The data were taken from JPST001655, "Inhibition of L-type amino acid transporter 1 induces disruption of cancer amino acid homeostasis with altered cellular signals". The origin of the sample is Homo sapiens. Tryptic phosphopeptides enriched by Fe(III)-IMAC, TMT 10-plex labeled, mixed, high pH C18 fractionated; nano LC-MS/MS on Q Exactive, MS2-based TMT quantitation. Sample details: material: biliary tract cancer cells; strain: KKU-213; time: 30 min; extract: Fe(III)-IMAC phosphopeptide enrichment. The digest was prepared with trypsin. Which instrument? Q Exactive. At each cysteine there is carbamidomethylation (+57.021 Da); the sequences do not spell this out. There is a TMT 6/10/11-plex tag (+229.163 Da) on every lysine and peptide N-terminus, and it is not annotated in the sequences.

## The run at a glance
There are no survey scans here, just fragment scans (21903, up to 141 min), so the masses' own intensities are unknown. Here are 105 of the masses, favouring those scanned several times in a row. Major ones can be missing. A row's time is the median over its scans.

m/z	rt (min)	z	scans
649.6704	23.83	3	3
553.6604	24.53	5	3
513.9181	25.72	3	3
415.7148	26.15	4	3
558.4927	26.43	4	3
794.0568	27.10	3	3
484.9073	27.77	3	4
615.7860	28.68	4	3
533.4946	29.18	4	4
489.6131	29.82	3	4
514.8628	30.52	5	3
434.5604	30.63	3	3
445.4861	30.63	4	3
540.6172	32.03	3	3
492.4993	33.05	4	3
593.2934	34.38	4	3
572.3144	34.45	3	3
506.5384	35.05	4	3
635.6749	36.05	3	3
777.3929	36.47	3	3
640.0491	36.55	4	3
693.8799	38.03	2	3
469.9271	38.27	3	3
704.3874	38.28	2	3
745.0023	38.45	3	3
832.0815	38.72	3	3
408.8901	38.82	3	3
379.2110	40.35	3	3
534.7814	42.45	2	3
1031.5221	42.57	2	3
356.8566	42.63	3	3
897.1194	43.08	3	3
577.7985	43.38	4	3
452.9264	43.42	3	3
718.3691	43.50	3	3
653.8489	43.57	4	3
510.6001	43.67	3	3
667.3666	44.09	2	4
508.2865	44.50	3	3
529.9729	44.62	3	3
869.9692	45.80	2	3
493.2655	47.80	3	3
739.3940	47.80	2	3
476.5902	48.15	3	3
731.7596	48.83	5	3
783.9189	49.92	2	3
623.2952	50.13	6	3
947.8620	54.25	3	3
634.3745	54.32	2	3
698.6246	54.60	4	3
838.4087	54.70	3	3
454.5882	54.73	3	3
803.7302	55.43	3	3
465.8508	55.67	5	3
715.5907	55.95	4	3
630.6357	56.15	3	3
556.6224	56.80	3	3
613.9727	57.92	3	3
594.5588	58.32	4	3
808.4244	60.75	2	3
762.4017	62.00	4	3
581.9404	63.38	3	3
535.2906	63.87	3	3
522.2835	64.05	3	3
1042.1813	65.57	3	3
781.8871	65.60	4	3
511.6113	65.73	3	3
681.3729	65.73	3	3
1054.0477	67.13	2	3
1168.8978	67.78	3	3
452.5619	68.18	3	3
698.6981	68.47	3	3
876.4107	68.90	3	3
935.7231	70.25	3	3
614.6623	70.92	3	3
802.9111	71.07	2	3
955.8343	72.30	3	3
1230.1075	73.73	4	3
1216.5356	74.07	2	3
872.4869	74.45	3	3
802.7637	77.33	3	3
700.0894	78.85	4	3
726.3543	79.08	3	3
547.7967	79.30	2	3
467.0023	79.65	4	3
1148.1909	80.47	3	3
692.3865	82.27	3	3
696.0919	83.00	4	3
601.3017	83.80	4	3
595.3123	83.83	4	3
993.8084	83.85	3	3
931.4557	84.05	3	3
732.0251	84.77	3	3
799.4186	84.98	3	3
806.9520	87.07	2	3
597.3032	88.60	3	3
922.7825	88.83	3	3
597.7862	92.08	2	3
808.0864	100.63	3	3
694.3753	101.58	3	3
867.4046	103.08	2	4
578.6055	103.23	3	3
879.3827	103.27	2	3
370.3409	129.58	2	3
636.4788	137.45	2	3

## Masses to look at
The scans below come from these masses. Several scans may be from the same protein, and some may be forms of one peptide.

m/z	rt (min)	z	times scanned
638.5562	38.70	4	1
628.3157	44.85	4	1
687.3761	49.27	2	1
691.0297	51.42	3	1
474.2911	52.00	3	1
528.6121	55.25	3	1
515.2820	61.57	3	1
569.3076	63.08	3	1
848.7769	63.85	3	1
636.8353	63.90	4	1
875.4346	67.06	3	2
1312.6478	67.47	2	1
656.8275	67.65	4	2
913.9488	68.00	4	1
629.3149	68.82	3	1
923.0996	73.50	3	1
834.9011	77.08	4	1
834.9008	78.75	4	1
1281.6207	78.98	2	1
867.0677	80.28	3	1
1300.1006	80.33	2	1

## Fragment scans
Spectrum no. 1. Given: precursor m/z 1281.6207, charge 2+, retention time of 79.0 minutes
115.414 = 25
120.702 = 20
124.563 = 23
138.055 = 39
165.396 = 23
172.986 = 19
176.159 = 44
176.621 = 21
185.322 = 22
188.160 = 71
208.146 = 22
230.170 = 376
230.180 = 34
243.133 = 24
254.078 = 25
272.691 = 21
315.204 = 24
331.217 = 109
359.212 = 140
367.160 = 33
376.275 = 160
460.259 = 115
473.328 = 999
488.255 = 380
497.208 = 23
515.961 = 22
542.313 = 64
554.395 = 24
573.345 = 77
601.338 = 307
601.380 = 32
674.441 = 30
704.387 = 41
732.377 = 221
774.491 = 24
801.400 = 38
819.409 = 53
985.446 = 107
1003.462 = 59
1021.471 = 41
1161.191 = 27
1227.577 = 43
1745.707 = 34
Suggested sequence: EELMSSDLEETAGS[Phospho]TSIPK
Probability correct: 0.65
Other possibilities: EELMSSDLEET[Phospho]AGSTSIPK, 0.30
The peaks do not settle the modification site.
Explained peaks, taking the likeliest candidate: 473.328 [y2], 488.255 [b2], 230.170 [tag ion], 601.338 [b3], 732.377 [b4], 376.275 [y1], 359.212 [b1], 460.259 [a2], 331.217 [a1], 573.345 [a3], 1003.462 [b7-H2O], 819.409 [b5], 704.387 [a4], 1021.471 [b7], 801.400 [b5-H2O], 243.133 [int(EL)], 774.491 [y5]

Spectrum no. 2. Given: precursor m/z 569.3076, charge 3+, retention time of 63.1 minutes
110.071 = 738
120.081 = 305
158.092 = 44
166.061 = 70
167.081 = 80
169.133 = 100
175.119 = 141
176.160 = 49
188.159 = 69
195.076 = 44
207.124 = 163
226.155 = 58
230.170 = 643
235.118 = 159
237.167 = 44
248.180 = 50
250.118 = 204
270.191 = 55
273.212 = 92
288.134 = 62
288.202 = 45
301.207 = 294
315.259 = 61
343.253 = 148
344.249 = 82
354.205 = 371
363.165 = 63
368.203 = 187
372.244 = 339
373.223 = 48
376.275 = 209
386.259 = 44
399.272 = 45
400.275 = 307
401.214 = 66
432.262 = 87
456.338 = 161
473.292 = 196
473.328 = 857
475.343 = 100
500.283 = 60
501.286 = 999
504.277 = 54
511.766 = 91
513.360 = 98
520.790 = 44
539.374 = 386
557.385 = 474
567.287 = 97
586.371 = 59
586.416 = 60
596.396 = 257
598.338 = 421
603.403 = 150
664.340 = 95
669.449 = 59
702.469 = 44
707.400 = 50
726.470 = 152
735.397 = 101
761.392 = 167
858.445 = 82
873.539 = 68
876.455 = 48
Suggested sequence: AAEPHFGT[Phospho]LPK
Probability correct: 0.99
Explained peaks: 501.286 [b3], 473.328 [y2], 110.071 [immonium H], 230.170 [tag ion], 598.338 [b4], 372.244 [b2], 120.081 [immonium F], 301.207 [b1], 376.275 [y1], 473.292 [a3], 368.203 [b5^2], 207.124 [int(PH-CO)], 235.118 [int(PH)], 726.470 [y5-H3PO4], 735.397 [b5], 273.212 [a1], 511.766 [b8-H3PO4^2], 344.249 [a2], 873.539 [y6-H3PO4], 586.416 [y3], 669.449 [y4-H3PO4], 707.400 [a5], 237.167 [y2^2]

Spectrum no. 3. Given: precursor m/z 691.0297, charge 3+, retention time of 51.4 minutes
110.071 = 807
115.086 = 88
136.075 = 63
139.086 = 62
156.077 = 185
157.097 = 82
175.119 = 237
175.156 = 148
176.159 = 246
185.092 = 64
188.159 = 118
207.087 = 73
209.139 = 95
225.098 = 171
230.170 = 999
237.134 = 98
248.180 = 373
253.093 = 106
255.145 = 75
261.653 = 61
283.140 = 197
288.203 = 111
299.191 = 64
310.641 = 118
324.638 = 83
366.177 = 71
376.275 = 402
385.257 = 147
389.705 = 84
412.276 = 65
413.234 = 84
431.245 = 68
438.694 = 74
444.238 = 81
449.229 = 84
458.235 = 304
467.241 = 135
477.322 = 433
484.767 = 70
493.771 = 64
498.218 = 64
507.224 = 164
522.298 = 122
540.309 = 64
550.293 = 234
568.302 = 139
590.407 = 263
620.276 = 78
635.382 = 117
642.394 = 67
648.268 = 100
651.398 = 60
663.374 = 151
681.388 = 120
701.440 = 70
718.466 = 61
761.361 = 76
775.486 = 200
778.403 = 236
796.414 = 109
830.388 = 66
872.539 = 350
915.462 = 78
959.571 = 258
Suggested sequence: S[Phospho]NHLN[Deamidated]HVSPGQLTK
Probability correct: 0.90
Explained peaks: 230.170 [tag ion], 110.071 [immonium H], 477.322 [y2], 376.275 [y1], 872.539 [y6], 458.235 [b6-H3PO4^2], 590.407 [y3], 959.571 [y7], 778.403 [b5-H3PO4], 550.293 [b3-H3PO4], 775.486 [y5], 283.140 [int(PGQ)], 225.098 [int(N[Deamidated]H-CO)], 507.224 [b6^2], 663.374 [b4-H3PO4], 253.093 [int(N[Deamidated]H)], 648.268 [b3], 237.134 [int(HV)], 209.139 [int(HV-CO)], 413.234 [b2-H3PO4], 389.705 [b5-H3PO4^2], 324.638 [b3^2], 157.097 [int(SP-CO)], 915.462 [b6-H3PO4], 620.276 [a3], 761.361 [b4], 438.694 [b5^2], 366.177 [int(HLN[Deamidated])], 701.440 [y4-NH3], 185.092 [int(SP)], 498.218 [b6-H2O^2], 718.466 [y4]

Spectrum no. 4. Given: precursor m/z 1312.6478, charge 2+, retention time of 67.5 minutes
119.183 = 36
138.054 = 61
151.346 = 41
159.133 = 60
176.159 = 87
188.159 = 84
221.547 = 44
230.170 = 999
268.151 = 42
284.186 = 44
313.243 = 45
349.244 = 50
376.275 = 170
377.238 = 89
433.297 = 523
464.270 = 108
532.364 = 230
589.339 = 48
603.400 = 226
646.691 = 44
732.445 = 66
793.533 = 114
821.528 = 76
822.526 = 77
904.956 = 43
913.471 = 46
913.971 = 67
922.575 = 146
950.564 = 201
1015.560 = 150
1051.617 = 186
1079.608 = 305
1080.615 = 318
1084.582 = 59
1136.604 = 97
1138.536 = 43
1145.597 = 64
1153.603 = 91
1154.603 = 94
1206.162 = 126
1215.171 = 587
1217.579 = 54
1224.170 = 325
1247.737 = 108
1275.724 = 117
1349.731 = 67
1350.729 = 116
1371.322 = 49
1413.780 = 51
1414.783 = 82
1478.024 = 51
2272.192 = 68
Suggested sequence: FSKEEPVS[Phospho]S[Phospho]GPEEAVGK
Probability correct: 0.99
Explained peaks: 230.170 [tag ion], 433.297 [y2], 1080.615 [b5 M+1], 1079.608 [b5], 532.364 [y3], 603.400 [y4], 950.564 [b4], 1051.617 [a5], 376.275 [y1], 1015.560 [y8], 922.575 [a4], 1275.724 [b7], 793.533 [a3], 1247.737 [a7], 464.270 [b2], 377.238 [b1], 822.526 [b3 M+1], 821.528 [b3], 732.445 [y5], 1084.582 [y9-H3PO4], 349.244 [a1]

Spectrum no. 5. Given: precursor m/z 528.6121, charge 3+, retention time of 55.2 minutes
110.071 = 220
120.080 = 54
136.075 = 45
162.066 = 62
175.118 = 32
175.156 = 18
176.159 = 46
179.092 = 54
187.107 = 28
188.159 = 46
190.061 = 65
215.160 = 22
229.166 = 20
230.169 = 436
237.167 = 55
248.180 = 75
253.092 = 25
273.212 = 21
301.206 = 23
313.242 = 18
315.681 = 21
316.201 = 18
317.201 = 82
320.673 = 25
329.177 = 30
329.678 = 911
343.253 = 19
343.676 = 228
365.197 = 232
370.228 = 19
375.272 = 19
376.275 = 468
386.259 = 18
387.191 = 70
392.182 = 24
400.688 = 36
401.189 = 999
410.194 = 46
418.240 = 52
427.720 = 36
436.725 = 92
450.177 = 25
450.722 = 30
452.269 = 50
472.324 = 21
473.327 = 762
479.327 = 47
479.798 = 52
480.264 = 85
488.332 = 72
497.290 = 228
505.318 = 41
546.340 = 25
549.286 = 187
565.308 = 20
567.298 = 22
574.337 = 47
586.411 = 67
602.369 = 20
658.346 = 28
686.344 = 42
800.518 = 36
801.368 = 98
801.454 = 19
Suggested sequence: SYS[Phospho]HDVLPK
Probability correct: 0.99
Explained peaks: 401.189 [b5-H3PO4^2], 473.327 [y2], 376.275 [y1], 230.169 [tag ion], 343.676 [b4-H3PO4^2], 110.071 [immonium H], 549.286 [b3-H3PO4], 801.368 [b5-H3PO4], 480.264 [b2], 317.201 [b1], 586.411 [y3], 237.167 [y2^2], 452.269 [a2], 136.075 [immonium Y], 686.344 [b4-H3PO4], 450.722 [b6-H3PO4^2], 450.177 [b5^2], 253.092 [int(HD)]

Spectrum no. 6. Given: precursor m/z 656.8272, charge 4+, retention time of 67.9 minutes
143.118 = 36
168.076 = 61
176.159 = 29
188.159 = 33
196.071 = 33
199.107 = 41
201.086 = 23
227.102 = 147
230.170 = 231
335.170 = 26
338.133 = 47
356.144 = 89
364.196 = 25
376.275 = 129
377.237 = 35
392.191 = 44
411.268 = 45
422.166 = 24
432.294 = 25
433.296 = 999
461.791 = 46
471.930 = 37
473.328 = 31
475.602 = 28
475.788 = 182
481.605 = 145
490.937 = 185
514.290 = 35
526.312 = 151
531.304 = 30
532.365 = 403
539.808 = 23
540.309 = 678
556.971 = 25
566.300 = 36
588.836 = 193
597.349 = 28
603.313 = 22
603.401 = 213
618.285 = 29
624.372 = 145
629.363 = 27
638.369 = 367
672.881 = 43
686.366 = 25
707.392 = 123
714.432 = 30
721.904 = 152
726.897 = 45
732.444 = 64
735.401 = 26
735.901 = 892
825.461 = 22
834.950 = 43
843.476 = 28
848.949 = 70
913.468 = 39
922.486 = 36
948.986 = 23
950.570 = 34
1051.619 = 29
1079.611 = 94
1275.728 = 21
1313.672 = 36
Same neutral mass as scan 4, at another charge and at about the same time. The peaks in common include scan 4's b4, b5, b7, y1, y2, y3, y4 and y5.
Suggested sequence: FSKEEPVS[Phospho]S[Phospho]GPEEAVGK
Probability correct: 0.99
Explained peaks: 433.296 [y2], 540.309 [b5^2], 532.365 [y3], 638.369 [b7^2], 230.170 [tag ion], 603.401 [y4], 588.836 [b6^2], 475.788 [b4^2], 227.102 [int(EP)], 376.275 [y1], 1079.611 [b5], 356.144 [int(EEP)], 732.444 [y5], 338.133 [int(EEP-H2O)], 411.268 [b3^2], 672.881 [b8-H3PO4^2], 199.107 [int(EP-CO)], 377.237 [b1], 950.570 [b4], 531.304 [b5-H2O^2], 714.432 [y5-H2O], 1051.619 [a5], 843.476 [y6-H2O], 629.363 [b7-H2O^2], 201.086 [int(EA)], 1275.728 [b7]

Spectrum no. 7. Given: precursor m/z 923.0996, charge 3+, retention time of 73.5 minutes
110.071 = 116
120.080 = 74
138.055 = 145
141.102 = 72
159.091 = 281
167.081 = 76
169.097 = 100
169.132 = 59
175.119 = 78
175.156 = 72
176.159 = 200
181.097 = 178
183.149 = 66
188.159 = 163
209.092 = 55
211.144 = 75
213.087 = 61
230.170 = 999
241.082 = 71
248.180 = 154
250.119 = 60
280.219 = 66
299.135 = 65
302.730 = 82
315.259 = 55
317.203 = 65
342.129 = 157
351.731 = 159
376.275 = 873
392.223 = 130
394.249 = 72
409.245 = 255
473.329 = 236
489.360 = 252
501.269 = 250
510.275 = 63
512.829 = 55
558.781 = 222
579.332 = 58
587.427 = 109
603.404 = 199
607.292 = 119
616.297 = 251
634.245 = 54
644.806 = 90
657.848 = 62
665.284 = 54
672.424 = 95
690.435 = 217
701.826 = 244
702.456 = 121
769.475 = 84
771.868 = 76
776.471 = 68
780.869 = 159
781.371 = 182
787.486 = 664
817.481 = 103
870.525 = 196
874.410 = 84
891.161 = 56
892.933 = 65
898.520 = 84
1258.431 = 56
Suggested sequence: KDDS[Phospho]DDDGGGWIT[Phospho]PSNIK
Probability correct: 0.99
Explained peaks: 230.170 [tag ion], 376.275 [y1], 787.486 [y5], 159.091 [immonium W], 409.245 [b3^2], 489.360 [y2], 616.297 [b7-H3PO4^2], 501.269 [b5-H3PO4^2], 701.826 [b10-H3PO4^2], 558.781 [b6-H3PO4^2], 690.435 [y4], 603.404 [y3], 870.525 [y6-H3PO4], 351.731 [b2^2], 702.456 [b2], 587.427 [b1], 817.481 [b3], 672.424 [y4-H2O], 644.806 [b8-H3PO4^2], 769.475 [y5-H2O], 394.249 [y5^2], 299.135 [int(PSN)], 665.284 [b7^2]

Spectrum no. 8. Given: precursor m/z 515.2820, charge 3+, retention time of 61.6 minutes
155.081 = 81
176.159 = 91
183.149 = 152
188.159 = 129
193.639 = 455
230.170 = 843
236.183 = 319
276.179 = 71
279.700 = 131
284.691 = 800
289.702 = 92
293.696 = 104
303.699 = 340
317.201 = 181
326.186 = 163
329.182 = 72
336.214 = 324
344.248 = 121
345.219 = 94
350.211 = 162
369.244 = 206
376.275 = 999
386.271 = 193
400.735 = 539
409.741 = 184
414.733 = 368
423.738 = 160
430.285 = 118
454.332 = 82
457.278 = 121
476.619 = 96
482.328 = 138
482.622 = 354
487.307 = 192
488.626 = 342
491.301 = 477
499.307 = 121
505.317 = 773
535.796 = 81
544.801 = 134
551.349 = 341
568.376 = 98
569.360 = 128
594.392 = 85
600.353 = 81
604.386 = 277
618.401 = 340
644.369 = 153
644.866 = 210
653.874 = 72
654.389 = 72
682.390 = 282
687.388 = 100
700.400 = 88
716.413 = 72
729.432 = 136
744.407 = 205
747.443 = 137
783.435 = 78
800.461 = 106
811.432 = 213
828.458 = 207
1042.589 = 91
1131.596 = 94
Suggested sequence: RLS[Phospho]MEIEK
Probability correct: 0.99
Explained peaks: 376.275 [y1], 230.170 [tag ion], 284.691 [b3-H3PO4^2], 505.317 [y2], 193.639 [b1^2], 414.733 [b5-H3PO4^2], 482.622 [precursor-H3PO4^3], 618.401 [y3], 828.458 [b5-H3PO4], 386.271 [b1], 487.307 [y2-H2O], 350.211 [b4-H3PO4^2], 482.328 [b2-NH3], 747.443 [y4], 729.432 [y4-H2O], 568.376 [b3-H3PO4], 535.796 [b7-H3PO4^2]

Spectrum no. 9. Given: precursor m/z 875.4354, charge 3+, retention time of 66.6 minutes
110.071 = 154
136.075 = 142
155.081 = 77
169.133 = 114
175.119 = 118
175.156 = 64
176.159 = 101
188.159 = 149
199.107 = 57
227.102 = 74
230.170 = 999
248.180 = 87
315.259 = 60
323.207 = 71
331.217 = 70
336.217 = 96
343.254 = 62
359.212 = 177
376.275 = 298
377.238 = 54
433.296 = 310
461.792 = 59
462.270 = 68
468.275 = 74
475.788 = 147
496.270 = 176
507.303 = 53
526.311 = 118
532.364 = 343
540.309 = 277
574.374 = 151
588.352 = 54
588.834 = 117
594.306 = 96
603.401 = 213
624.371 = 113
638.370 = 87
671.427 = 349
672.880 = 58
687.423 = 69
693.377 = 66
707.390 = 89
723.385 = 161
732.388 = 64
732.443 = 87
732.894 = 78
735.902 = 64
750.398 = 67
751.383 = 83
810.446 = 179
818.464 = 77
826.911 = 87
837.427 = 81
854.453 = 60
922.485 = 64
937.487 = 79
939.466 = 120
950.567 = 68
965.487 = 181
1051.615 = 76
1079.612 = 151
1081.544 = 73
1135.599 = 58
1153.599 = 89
The same neutral mass as scan 4, in a different charge state. The peaks in common include that scan's b1, b4, b5, y1, y2, y3, y4 and y5.
Suggested sequence: FSKEEPVS[Phospho]S[Phospho]GPEEAVGK
Probability correct: 0.99
Explained peaks: 230.170 [tag ion], 532.364 [y3], 433.296 [y2], 376.275 [y1], 540.309 [b5^2], 603.401 [y4], 1079.612 [b5], 475.788 [b4^2], 588.834 [b6^2], 638.370 [b7^2], 732.443 [y5], 1051.615 [a5], 950.567 [b4], 672.880 [b8-H3PO4^2], 377.238 [b1]

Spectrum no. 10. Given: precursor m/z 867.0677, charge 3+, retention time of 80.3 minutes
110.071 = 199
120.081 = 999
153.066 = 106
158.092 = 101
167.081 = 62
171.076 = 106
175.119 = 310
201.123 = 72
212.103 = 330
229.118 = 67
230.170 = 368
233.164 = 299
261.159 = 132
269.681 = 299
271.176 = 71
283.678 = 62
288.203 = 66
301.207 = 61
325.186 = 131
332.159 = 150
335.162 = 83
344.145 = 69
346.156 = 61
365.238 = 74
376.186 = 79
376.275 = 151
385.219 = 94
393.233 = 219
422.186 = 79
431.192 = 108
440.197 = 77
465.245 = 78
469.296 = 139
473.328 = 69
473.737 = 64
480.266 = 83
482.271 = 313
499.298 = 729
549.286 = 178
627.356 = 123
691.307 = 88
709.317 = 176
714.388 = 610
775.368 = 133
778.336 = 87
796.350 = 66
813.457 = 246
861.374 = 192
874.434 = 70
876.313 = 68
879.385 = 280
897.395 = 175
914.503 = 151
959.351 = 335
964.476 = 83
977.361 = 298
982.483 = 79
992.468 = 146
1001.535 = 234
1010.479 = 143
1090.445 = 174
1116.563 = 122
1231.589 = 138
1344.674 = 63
Suggested sequence: YSS[Phospho]CSTIFLDDSTVSQPNLR
Probability correct: 0.90
Explained peaks: 120.081 [immonium F], 499.298 [y4], 714.388 [y6], 230.170 [tag ion], 212.103 [int(PN)], 482.271 [y4-NH3], 175.119 [y1], 233.164 [int(IF-CO)], 977.361 [b6-H2O], 813.457 [y7], 1001.535 [y9], 393.233 [b1], 549.286 [b3-H3PO4], 709.317 [b4-H3PO4], 897.395 [b6-H3PO4], 1090.445 [b7-H2O], 914.503 [y8], 1010.479 [b7-H3PO4], 1231.589 [y11], 261.159 [int(IF)], 325.186 [int(PNL)], 627.356 [y5], 1116.563 [y10], 158.092 [y1-NH3], 385.219 [y3-NH3], 480.266 [b2], 376.186 [int(FLD)], 365.238 [a1], 201.123 [int(TV)], 271.176 [y2-NH3], 344.145 [int(LDD)], 876.313 [b5-H2O], 229.118 [int(LD)], 288.203 [y2], 796.350 [b5-H3PO4], 1344.674 [y12]

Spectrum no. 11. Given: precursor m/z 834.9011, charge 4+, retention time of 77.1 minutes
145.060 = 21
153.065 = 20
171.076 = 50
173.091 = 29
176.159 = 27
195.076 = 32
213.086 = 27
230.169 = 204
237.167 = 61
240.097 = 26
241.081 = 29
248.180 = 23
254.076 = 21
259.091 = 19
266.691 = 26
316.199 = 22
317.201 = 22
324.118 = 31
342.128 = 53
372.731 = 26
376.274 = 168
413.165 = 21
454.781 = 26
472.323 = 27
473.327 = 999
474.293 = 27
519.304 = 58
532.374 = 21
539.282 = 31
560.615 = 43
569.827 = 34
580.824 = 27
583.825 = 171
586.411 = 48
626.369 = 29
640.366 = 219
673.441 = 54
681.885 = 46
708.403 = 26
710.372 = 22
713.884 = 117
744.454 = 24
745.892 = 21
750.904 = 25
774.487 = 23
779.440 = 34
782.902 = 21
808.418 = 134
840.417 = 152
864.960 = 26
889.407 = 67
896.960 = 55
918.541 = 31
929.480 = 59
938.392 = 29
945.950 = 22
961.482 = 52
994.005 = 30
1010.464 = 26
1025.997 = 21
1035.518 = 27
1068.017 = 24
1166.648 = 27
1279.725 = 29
Suggested sequence: SFSKEELM[Oxidation]S[Phospho]S[Phospho]DLEETAGSTSIPK
Probability correct: 0.99
Explained peaks: 473.327 [y2], 640.366 [b7^2], 230.169 [tag ion], 583.825 [b6^2], 376.274 [y1], 713.884 [b8^2], 889.407 [b11-H3PO4^2], 237.167 [y2^2], 519.304 [b5^2], 673.441 [y4], 586.411 [y3], 918.541 [y7], 241.081 [int(EE-H2O)], 1279.725 [b7], 173.091 [int(TA)], 938.392 [b11^2], 1166.648 [b6], 454.781 [b4^2], 1010.464 [b13-H3PO4^2], 774.487 [y5], 317.201 [b1], 945.950 [b12-H3PO4^2], 145.060 [int(GS)], 259.091 [int(EE)]

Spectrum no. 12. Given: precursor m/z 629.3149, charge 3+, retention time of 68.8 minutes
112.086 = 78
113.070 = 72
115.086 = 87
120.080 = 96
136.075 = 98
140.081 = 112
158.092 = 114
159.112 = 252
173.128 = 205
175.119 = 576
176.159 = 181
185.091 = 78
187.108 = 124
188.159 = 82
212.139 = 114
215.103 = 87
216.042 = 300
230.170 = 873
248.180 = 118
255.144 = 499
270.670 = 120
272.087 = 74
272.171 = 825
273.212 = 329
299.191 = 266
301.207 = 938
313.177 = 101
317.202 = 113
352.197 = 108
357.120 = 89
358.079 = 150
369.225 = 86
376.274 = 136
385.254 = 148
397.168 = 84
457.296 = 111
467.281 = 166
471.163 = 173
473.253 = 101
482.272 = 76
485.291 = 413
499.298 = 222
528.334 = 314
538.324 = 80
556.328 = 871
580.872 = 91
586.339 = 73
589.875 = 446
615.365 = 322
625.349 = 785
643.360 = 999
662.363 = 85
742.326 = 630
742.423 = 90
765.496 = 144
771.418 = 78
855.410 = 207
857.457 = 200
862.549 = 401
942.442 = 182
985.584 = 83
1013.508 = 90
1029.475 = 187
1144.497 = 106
Suggested sequence: APSASVDSSLY[Phospho]NLPR
Probability correct: 0.99
Explained peaks: 643.360 [b5], 301.207 [b1], 230.170 [tag ion], 556.328 [b4], 272.171 [y2], 625.349 [b5-H2O], 742.326 [y5], 175.119 [y1], 255.144 [y2-NH3], 485.291 [b3], 273.212 [a1], 615.365 [a5], 528.334 [a4], 216.042 [immonium Y(ph)], 159.112 [int(SV-CO)], 499.298 [y4], 855.410 [y6], 857.457 [b7], 1029.475 [y8], 942.442 [y7], 471.163 [int(LY[Phospho]N)], 467.281 [b3-H2O], 358.079 [int(Y[Phospho]N)], 385.254 [y3], 187.108 [int(SV)], 158.092 [y1-NH3], 457.296 [a3], 1144.497 [y9], 136.075 [immonium Y], 1013.508 [b9-H2O], 742.423 [b6], 357.120 [int(LY[Phospho])], 215.103 [int(VD)], 185.091 [int(PS)], 112.086 [immonium R-NH3], 482.272 [y4-NH3]

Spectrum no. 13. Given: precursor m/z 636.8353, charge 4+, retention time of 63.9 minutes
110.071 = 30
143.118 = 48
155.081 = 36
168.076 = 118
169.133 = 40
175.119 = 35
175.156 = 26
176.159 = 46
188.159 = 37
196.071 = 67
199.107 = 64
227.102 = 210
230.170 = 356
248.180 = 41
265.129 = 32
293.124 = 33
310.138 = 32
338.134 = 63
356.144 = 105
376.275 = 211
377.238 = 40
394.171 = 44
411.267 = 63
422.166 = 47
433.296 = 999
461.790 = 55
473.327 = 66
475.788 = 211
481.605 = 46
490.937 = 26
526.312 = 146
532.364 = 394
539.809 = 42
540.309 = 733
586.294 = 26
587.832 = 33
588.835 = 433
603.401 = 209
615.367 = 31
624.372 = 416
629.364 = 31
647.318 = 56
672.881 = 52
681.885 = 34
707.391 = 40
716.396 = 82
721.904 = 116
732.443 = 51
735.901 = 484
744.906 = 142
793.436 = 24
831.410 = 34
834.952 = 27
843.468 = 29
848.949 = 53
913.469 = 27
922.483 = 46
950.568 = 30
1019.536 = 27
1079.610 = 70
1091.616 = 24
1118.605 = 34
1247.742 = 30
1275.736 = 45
Against scan 6, the neutral mass is about 79.97 Da lighter. Recurring here: that scan's b5^2, b6^2, b7, y1, y2, y3, y4 and y5.
Suggested sequence: FSKEEPVS[Phospho]SGPEEAVGK
Probability correct: 0.55
Other possibilities: FSKEEPVSS[Phospho]GPEEAVGK, 0.45
The peaks do not settle the modification site.
Explained peaks, taking the likeliest candidate: 433.296 [y2], 540.309 [b5^2], 588.835 [b6^2], 532.364 [y3], 230.170 [tag ion], 376.275 [y1], 475.788 [b4^2], 227.102 [int(EP)], 603.401 [y4], 744.906 [b10-H3PO4^2], 356.144 [int(EEP)], 716.396 [b9-H3PO4^2], 1079.610 [b5], 199.107 [int(EP-CO)], 338.134 [int(EEP-H2O)], 411.267 [b3^2], 672.881 [b8-H3PO4^2], 732.443 [y5], 922.483 [b13-H3PO4^2], 1275.736 [b7], 377.238 [b1], 155.081 [int(GP)], 629.364 [b7-H2O^2], 950.568 [b4], 1247.742 [a7], 843.468 [y6-H2O], 793.436 [b11-H3PO4^2]

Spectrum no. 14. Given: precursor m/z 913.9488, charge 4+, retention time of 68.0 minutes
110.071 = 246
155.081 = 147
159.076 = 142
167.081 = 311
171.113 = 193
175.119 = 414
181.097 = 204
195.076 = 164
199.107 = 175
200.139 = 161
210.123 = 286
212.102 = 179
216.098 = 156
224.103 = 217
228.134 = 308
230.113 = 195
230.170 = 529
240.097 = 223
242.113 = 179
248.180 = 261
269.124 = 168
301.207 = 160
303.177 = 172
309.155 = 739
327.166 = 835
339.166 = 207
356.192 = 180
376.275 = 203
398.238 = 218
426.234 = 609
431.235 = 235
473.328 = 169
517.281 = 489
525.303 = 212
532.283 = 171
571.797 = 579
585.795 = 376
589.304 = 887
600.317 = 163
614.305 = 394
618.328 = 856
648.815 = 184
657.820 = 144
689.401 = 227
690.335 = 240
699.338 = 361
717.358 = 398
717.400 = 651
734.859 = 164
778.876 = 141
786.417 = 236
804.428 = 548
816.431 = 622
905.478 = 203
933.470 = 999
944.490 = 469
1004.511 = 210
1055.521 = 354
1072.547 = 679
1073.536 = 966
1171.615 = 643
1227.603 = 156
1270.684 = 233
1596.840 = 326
Suggested sequence: ASETVSEAS[Phospho]PGSTASQTGVPTQVVQQVQGTQQR
Probability correct: 0.99
Explained peaks: 933.470 [b7], 1073.536 [b9-H3PO4], 589.304 [y5], 618.328 [b4], 327.166 [int(PTQ)], 309.155 [int(PTQ-H2O)], 1072.547 [y9], 717.400 [b5], 1171.615 [y10], 816.431 [y7], 426.234 [int(VPTQ)], 804.428 [b6], 230.170 [tag ion], 517.281 [b3], 944.490 [y8], 175.119 [y1], 717.358 [y6], 1055.521 [y9-NH3], 1596.840 [y14], 228.134 [int(QV)], 786.417 [b6-H2O], 431.235 [y3], 1270.684 [y11], 689.401 [a5], 224.103 [int(PGS-H2O)], 525.303 [int(PTQVV)], 1004.511 [b8], 181.097 [int(PT-H2O)], 905.478 [a7], 230.113 [int(QT)], 171.113 [int(PT-CO)], 356.192 [int(VQQ)], 242.113 [int(PGS)], 212.102 [int(QT-H2O)], 199.107 [int(PT)], 303.177 [y2], 532.283 [y4], 600.317 [b4-H2O], 200.139 [int(QV-CO)], 301.207 [b1], 216.098 [int(SQ)], 1227.603 [b11-H3PO4], 155.081 [int(PG)], 159.076 [int(AS)]

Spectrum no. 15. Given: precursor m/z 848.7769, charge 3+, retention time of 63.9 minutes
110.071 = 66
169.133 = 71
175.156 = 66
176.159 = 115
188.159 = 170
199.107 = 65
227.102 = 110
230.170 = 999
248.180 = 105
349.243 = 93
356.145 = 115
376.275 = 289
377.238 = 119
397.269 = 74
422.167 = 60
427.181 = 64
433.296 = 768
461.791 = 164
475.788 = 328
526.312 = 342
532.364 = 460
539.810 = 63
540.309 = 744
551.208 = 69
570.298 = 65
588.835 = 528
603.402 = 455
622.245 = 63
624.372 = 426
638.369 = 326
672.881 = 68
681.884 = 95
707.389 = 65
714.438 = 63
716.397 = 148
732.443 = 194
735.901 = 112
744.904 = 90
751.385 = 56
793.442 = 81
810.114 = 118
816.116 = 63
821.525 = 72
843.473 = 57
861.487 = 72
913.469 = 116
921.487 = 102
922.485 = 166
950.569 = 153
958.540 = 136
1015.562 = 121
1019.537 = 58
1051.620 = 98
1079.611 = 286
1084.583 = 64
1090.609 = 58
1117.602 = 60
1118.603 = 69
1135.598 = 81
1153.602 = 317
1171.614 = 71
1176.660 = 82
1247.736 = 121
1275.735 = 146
Relative to scan 6, the neutral mass is about 79.97 Da lighter. Shared peaks include that scan's b6^2, b7, b7^2, y1, y2, y3, y4 and y5.
Suggested sequence: FSKEEPVSS[Phospho]GPEEAVGK
Probability correct: 0.80
Other possibilities: FSKEEPVS[Phospho]SGPEEAVGK, 0.15
The peaks do not settle the modification site.
Explained peaks, taking the likeliest candidate: 230.170 [tag ion], 433.296 [y2], 540.309 [b5^2], 588.835 [b6^2], 532.364 [y3], 603.402 [y4], 475.788 [b4^2], 638.369 [b7^2], 376.275 [y1], 1079.611 [b5], 732.443 [y5], 950.569 [b4], 716.397 [b9-H3PO4^2], 1275.735 [b7], 958.540 [y7], 1015.562 [y8], 1247.736 [a7], 377.238 [b1], 356.145 [int(EEP)], 227.102 [int(EP)], 1051.620 [a5], 681.884 [b8^2], 349.243 [a1], 744.904 [b10-H3PO4^2], 1176.660 [b6], 821.525 [b3], 861.487 [y6], 1171.614 [y10-H3PO4], 672.881 [b8-H2O^2], 199.107 [int(EP-CO)], 1084.583 [y9-H3PO4], 427.181 [int(PEEA)], 816.116 [precursor-H3PO4^3], 714.438 [y5-H2O], 843.473 [y6-H2O]

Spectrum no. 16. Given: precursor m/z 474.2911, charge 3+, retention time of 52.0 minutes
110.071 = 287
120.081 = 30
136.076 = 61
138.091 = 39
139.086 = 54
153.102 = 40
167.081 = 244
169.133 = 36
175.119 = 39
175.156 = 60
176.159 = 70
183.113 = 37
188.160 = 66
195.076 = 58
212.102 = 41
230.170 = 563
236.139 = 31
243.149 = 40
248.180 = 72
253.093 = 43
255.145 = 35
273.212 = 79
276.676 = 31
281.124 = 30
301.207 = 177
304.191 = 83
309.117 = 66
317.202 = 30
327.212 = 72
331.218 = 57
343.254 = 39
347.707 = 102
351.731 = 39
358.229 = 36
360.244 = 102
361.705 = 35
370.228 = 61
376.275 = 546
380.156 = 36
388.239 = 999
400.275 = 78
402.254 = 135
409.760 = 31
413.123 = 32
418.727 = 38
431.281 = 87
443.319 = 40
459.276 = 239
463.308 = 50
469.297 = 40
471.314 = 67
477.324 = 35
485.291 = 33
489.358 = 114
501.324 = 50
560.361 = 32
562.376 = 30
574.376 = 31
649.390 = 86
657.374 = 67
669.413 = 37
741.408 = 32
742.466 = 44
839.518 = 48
Suggested sequence: TGPPPIS[Dehydrated]PSK
Probability correct: 0.85
Explained peaks: 388.239 [b2], 230.170 [tag ion], 376.275 [y1], 360.244 [a2], 370.228 [b2-H2O], 331.218 [b1], 463.308 [y2], 839.518 [y6], 742.466 [y5], 485.291 [b3], 560.361 [y3]

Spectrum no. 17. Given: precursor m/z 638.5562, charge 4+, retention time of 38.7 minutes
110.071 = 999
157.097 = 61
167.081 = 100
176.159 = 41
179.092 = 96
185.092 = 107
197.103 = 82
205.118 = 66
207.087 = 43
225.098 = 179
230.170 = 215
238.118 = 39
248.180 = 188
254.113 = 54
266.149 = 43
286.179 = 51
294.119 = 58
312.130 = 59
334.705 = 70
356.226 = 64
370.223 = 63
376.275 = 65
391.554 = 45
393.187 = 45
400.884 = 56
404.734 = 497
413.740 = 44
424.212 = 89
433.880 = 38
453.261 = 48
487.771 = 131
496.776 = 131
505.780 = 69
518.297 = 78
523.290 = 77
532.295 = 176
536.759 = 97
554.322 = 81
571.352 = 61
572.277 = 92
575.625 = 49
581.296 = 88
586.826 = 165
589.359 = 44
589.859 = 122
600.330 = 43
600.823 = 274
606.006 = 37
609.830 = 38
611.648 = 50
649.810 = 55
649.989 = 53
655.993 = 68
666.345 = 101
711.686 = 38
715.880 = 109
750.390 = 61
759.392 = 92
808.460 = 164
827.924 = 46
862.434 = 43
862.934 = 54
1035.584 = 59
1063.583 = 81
Suggested sequence: RGQPAS[Phospho]PSAHMVSHSHSPSVVS
Probability correct: 0.98
Explained peaks: 110.071 [immonium H], 404.734 [b6-H3PO4^2], 600.823 [b10-H3PO4^2], 230.170 [tag ion], 225.098 [int(SH)], 532.295 [b9-H3PO4^2], 808.460 [b6-H3PO4], 496.776 [b8-H3PO4^2], 715.880 [b12-H3PO4^2], 185.092 [int(PS)], 666.345 [b11-H3PO4^2], 167.081 [int(PS-H2O)], 536.759 [b8-H2O^2], 759.392 [b13-H3PO4^2], 572.277 [b9-H2O^2], 197.103 [int(SH-CO)], 1063.583 [b9-H3PO4], 554.322 [b3-NH3], 334.705 [b4^2], 205.118 [y2], 370.223 [b5^2], 157.097 [int(PS-CO)], 571.352 [b3], 312.130 [int(SHS)], 294.119 [int(SHS-H2O)], 649.810 [b10^2], 286.179 [b3^2], 453.261 [b7-H3PO4^2], 827.924 [b14-H3PO4^2], 393.187 [int(PSAH)], 207.087 [int(SH-H2O)]

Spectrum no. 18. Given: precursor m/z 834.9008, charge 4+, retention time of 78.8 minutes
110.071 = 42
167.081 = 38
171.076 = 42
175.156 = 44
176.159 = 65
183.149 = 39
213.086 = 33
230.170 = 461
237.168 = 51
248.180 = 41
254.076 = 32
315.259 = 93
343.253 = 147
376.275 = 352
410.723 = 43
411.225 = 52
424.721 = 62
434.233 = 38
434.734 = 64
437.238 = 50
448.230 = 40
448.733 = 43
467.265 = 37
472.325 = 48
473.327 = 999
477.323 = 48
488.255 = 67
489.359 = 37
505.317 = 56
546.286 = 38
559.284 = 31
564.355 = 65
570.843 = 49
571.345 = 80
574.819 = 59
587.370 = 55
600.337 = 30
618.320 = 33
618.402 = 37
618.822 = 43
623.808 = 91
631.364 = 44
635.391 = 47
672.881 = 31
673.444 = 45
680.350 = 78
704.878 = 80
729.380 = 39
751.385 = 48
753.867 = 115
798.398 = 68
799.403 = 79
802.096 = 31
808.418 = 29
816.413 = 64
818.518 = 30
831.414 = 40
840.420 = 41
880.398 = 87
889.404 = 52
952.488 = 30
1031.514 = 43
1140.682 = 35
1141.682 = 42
Suggested sequence: SFS[Phospho]KEELM[Oxidation]SS[Phospho]DLEETAGSTSIPK
Probability correct: 0.25
Other possibilities: SFS[Phospho]KEELM[Oxidation]S[Phospho]SDLEETAGSTSIPK, 0.20; S[Phospho]FSKEELM[Oxidation]SS[Phospho]DLEETAGSTSIPK, 0.15; S[Phospho]FSKEELM[Oxidation]S[Phospho]SDLEETAGSTSIPK, 0.10
The peaks do not settle the modification site.
Explained peaks, taking the likeliest candidate: 473.327 [y2], 230.170 [tag ion], 376.275 [y1], 753.867 [b8^2], 623.808 [b6^2], 704.878 [b8-H3PO4^2], 680.350 [b7^2], 574.819 [b6-H3PO4^2], 889.404 [b11-H3PO4^2], 237.168 [y2^2], 673.444 [y4], 631.364 [b7-H3PO4^2], 559.284 [b5^2]

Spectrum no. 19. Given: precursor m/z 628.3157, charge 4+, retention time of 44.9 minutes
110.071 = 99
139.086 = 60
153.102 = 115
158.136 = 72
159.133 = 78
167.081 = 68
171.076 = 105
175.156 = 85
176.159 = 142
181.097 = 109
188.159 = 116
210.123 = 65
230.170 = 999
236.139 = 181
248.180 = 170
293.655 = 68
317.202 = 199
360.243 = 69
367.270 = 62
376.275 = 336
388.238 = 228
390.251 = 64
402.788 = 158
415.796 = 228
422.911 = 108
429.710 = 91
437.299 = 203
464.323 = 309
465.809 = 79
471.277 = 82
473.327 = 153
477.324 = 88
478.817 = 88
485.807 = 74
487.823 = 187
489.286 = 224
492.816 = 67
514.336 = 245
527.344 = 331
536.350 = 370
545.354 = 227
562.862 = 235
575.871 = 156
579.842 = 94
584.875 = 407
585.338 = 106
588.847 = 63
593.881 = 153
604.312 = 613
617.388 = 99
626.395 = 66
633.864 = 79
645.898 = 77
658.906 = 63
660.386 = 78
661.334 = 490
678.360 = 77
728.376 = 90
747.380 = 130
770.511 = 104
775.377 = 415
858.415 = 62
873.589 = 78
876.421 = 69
Suggested sequence: not identified

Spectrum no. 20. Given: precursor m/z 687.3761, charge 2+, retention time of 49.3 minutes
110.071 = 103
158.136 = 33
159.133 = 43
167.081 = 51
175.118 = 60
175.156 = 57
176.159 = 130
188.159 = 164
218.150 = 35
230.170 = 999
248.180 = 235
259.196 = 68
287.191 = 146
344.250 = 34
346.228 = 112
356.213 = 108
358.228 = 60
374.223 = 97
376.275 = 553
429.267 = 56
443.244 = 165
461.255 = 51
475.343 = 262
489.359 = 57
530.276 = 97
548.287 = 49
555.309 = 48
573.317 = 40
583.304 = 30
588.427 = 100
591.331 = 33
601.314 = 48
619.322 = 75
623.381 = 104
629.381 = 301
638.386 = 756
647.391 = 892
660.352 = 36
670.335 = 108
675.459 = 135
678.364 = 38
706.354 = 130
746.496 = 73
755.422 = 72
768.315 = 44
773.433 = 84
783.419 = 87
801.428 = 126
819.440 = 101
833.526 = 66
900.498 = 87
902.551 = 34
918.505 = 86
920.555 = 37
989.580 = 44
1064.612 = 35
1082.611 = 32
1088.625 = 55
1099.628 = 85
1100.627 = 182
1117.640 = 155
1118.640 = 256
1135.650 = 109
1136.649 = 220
Suggested sequence: GSS[Phospho]SASIVK
Probability correct: 0.45
Other possibilities: GSSS[Phospho]ASIVK, 0.40; GSSSAS[Phospho]IVK, 0.10; GS[Phospho]SSASIVK, 0.10
The peaks do not settle the modification site.
Explained peaks, taking the likeliest candidate: 230.170 [tag ion], 638.386 [precursor-H3PO4^2], 376.275 [y1], 475.343 [y2], 443.244 [b3-H3PO4], 287.191 [b1], 675.459 [y4], 801.428 [b7-H3PO4], 346.228 [a2], 356.213 [b2-H2O], 588.427 [y3], 530.276 [b4-H3PO4], 374.223 [b2], 900.498 [b8-H3PO4], 746.496 [y5], 259.196 [a1], 833.526 [y6], 601.314 [b5-H3PO4], 768.315 [b6-H2O], 989.580 [y8-H3PO4], 678.364 [precursor-H2O^2], 902.551 [y7-H3PO4]

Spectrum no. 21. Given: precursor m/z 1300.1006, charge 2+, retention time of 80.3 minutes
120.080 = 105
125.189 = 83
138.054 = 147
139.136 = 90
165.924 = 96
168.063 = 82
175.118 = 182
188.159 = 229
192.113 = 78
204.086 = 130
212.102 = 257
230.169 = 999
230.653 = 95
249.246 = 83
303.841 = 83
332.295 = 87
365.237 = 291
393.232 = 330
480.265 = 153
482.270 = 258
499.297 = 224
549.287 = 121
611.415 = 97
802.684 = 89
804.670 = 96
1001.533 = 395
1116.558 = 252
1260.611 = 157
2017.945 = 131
Same neutral mass as scan 10, in a different charge state and at about the same time. Shared peaks include scan 10's b1, b2, y1, y4, y9 and y10.
Suggested sequence: YSS[Phospho]CSTIFLDDSTVSQPNLR
Probability correct: 0.60
Other possibilities: YSSCS[Phospho]TIFLDDSTVSQPNLR, 0.15; YSSCST[Phospho]IFLDDSTVSQPNLR, 0.10
The peaks do not settle the modification site.
Explained peaks, taking the likeliest candidate: 230.169 [tag ion], 1001.533 [y9], 393.232 [b1], 365.237 [a1], 482.270 [y4-NH3], 212.102 [int(PN)], 1116.558 [y10], 499.297 [y4], 175.118 [y1], 480.265 [b2], 549.287 [b3-H3PO4], 120.080 [immonium F]

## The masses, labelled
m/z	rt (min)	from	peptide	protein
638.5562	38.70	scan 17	RGQPAS[Phospho]PSAHMVSHSHSPSVVS	VGLL4
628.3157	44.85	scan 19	unknown	-
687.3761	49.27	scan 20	GSS[Phospho]SASIVK (site uncertain)	DSG2
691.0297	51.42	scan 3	S[Phospho]NHLN[Deamidated]HVSPGQLTK	CCNYL1
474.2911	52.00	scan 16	TGPPPIS[Dehydrated]PSK	VGLL4
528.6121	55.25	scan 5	SYS[Phospho]HDVLPK	GAB1
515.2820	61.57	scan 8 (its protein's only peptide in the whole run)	RLS[Phospho]MEIEK	NF2 (rests on one peptide)
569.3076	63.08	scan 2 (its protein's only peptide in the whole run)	AAEPHFGT[Phospho]LPK	KSR1 (rests on one peptide)
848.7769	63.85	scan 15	FSKEEPVSS[Phospho]GPEEAVGK (site uncertain)	NOP56
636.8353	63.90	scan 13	FSKEEPVS[Phospho]SGPEEAVGK (site uncertain)	NOP56
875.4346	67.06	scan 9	FSKEEPVS[Phospho]S[Phospho]GPEEAVGK	NOP56
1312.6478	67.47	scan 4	FSKEEPVS[Phospho]S[Phospho]GPEEAVGK	NOP56
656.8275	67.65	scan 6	FSKEEPVS[Phospho]S[Phospho]GPEEAVGK	NOP56
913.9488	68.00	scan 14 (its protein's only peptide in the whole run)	ASETVSEAS[Phospho]PGSTASQTGVPTQVVQQVQGTQQR	RFX1 (rests on one peptide)
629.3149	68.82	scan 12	APSASVDSSLY[Phospho]NLPR	GAB1
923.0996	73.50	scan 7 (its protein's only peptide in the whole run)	KDDS[Phospho]DDDGGGWIT[Phospho]PSNIK	NOB1 (rests on one peptide)
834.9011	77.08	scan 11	SFSKEELM[Oxidation]S[Phospho]S[Phospho]DLEETAGSTSIPK	NOP56
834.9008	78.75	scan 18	SFS[Phospho]KEELM[Oxidation]SS[Phospho]DLEETAGSTSIPK (only a guess)	NOP56, if the peptide is right
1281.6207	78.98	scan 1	EELMSSDLEETAGS[Phospho]TSIPK (site uncertain)	NOP56
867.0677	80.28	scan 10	YSS[Phospho]CSTIFLDDSTVSQPNLR	CCNYL1
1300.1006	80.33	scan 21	YSS[Phospho]CSTIFLDDSTVSQPNLR (site uncertain)	CCNYL1

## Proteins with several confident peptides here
- Scans 1, 4, 6, 9, 11, 13 and 15: 3 peptides of Nucleolar protein 56 (NOP56, O00567). These scans cover residues 511-533 and 562-578 of its 594 residues. Scan 18 may belong here too.
- Scans 3, 10 and 21: 2 peptides of Cyclin-Y-like protein 1 (CCNYL1, Q8N7R7). These scans cover residues 105-118 and 120-139 of its 359 residues.
- Scans 5 and 12: 2 peptides of GRB2-associated-binding protein 1 (GAB1, Q13480). These scans cover residues 249-272 of its 694 residues.
- Scans 16 and 17: 2 peptides of Transcription cofactor vestigial-like protein 4 (VGLL4, Q14135). These scans cover residues 46-55 and 269-290 of its 290 residues.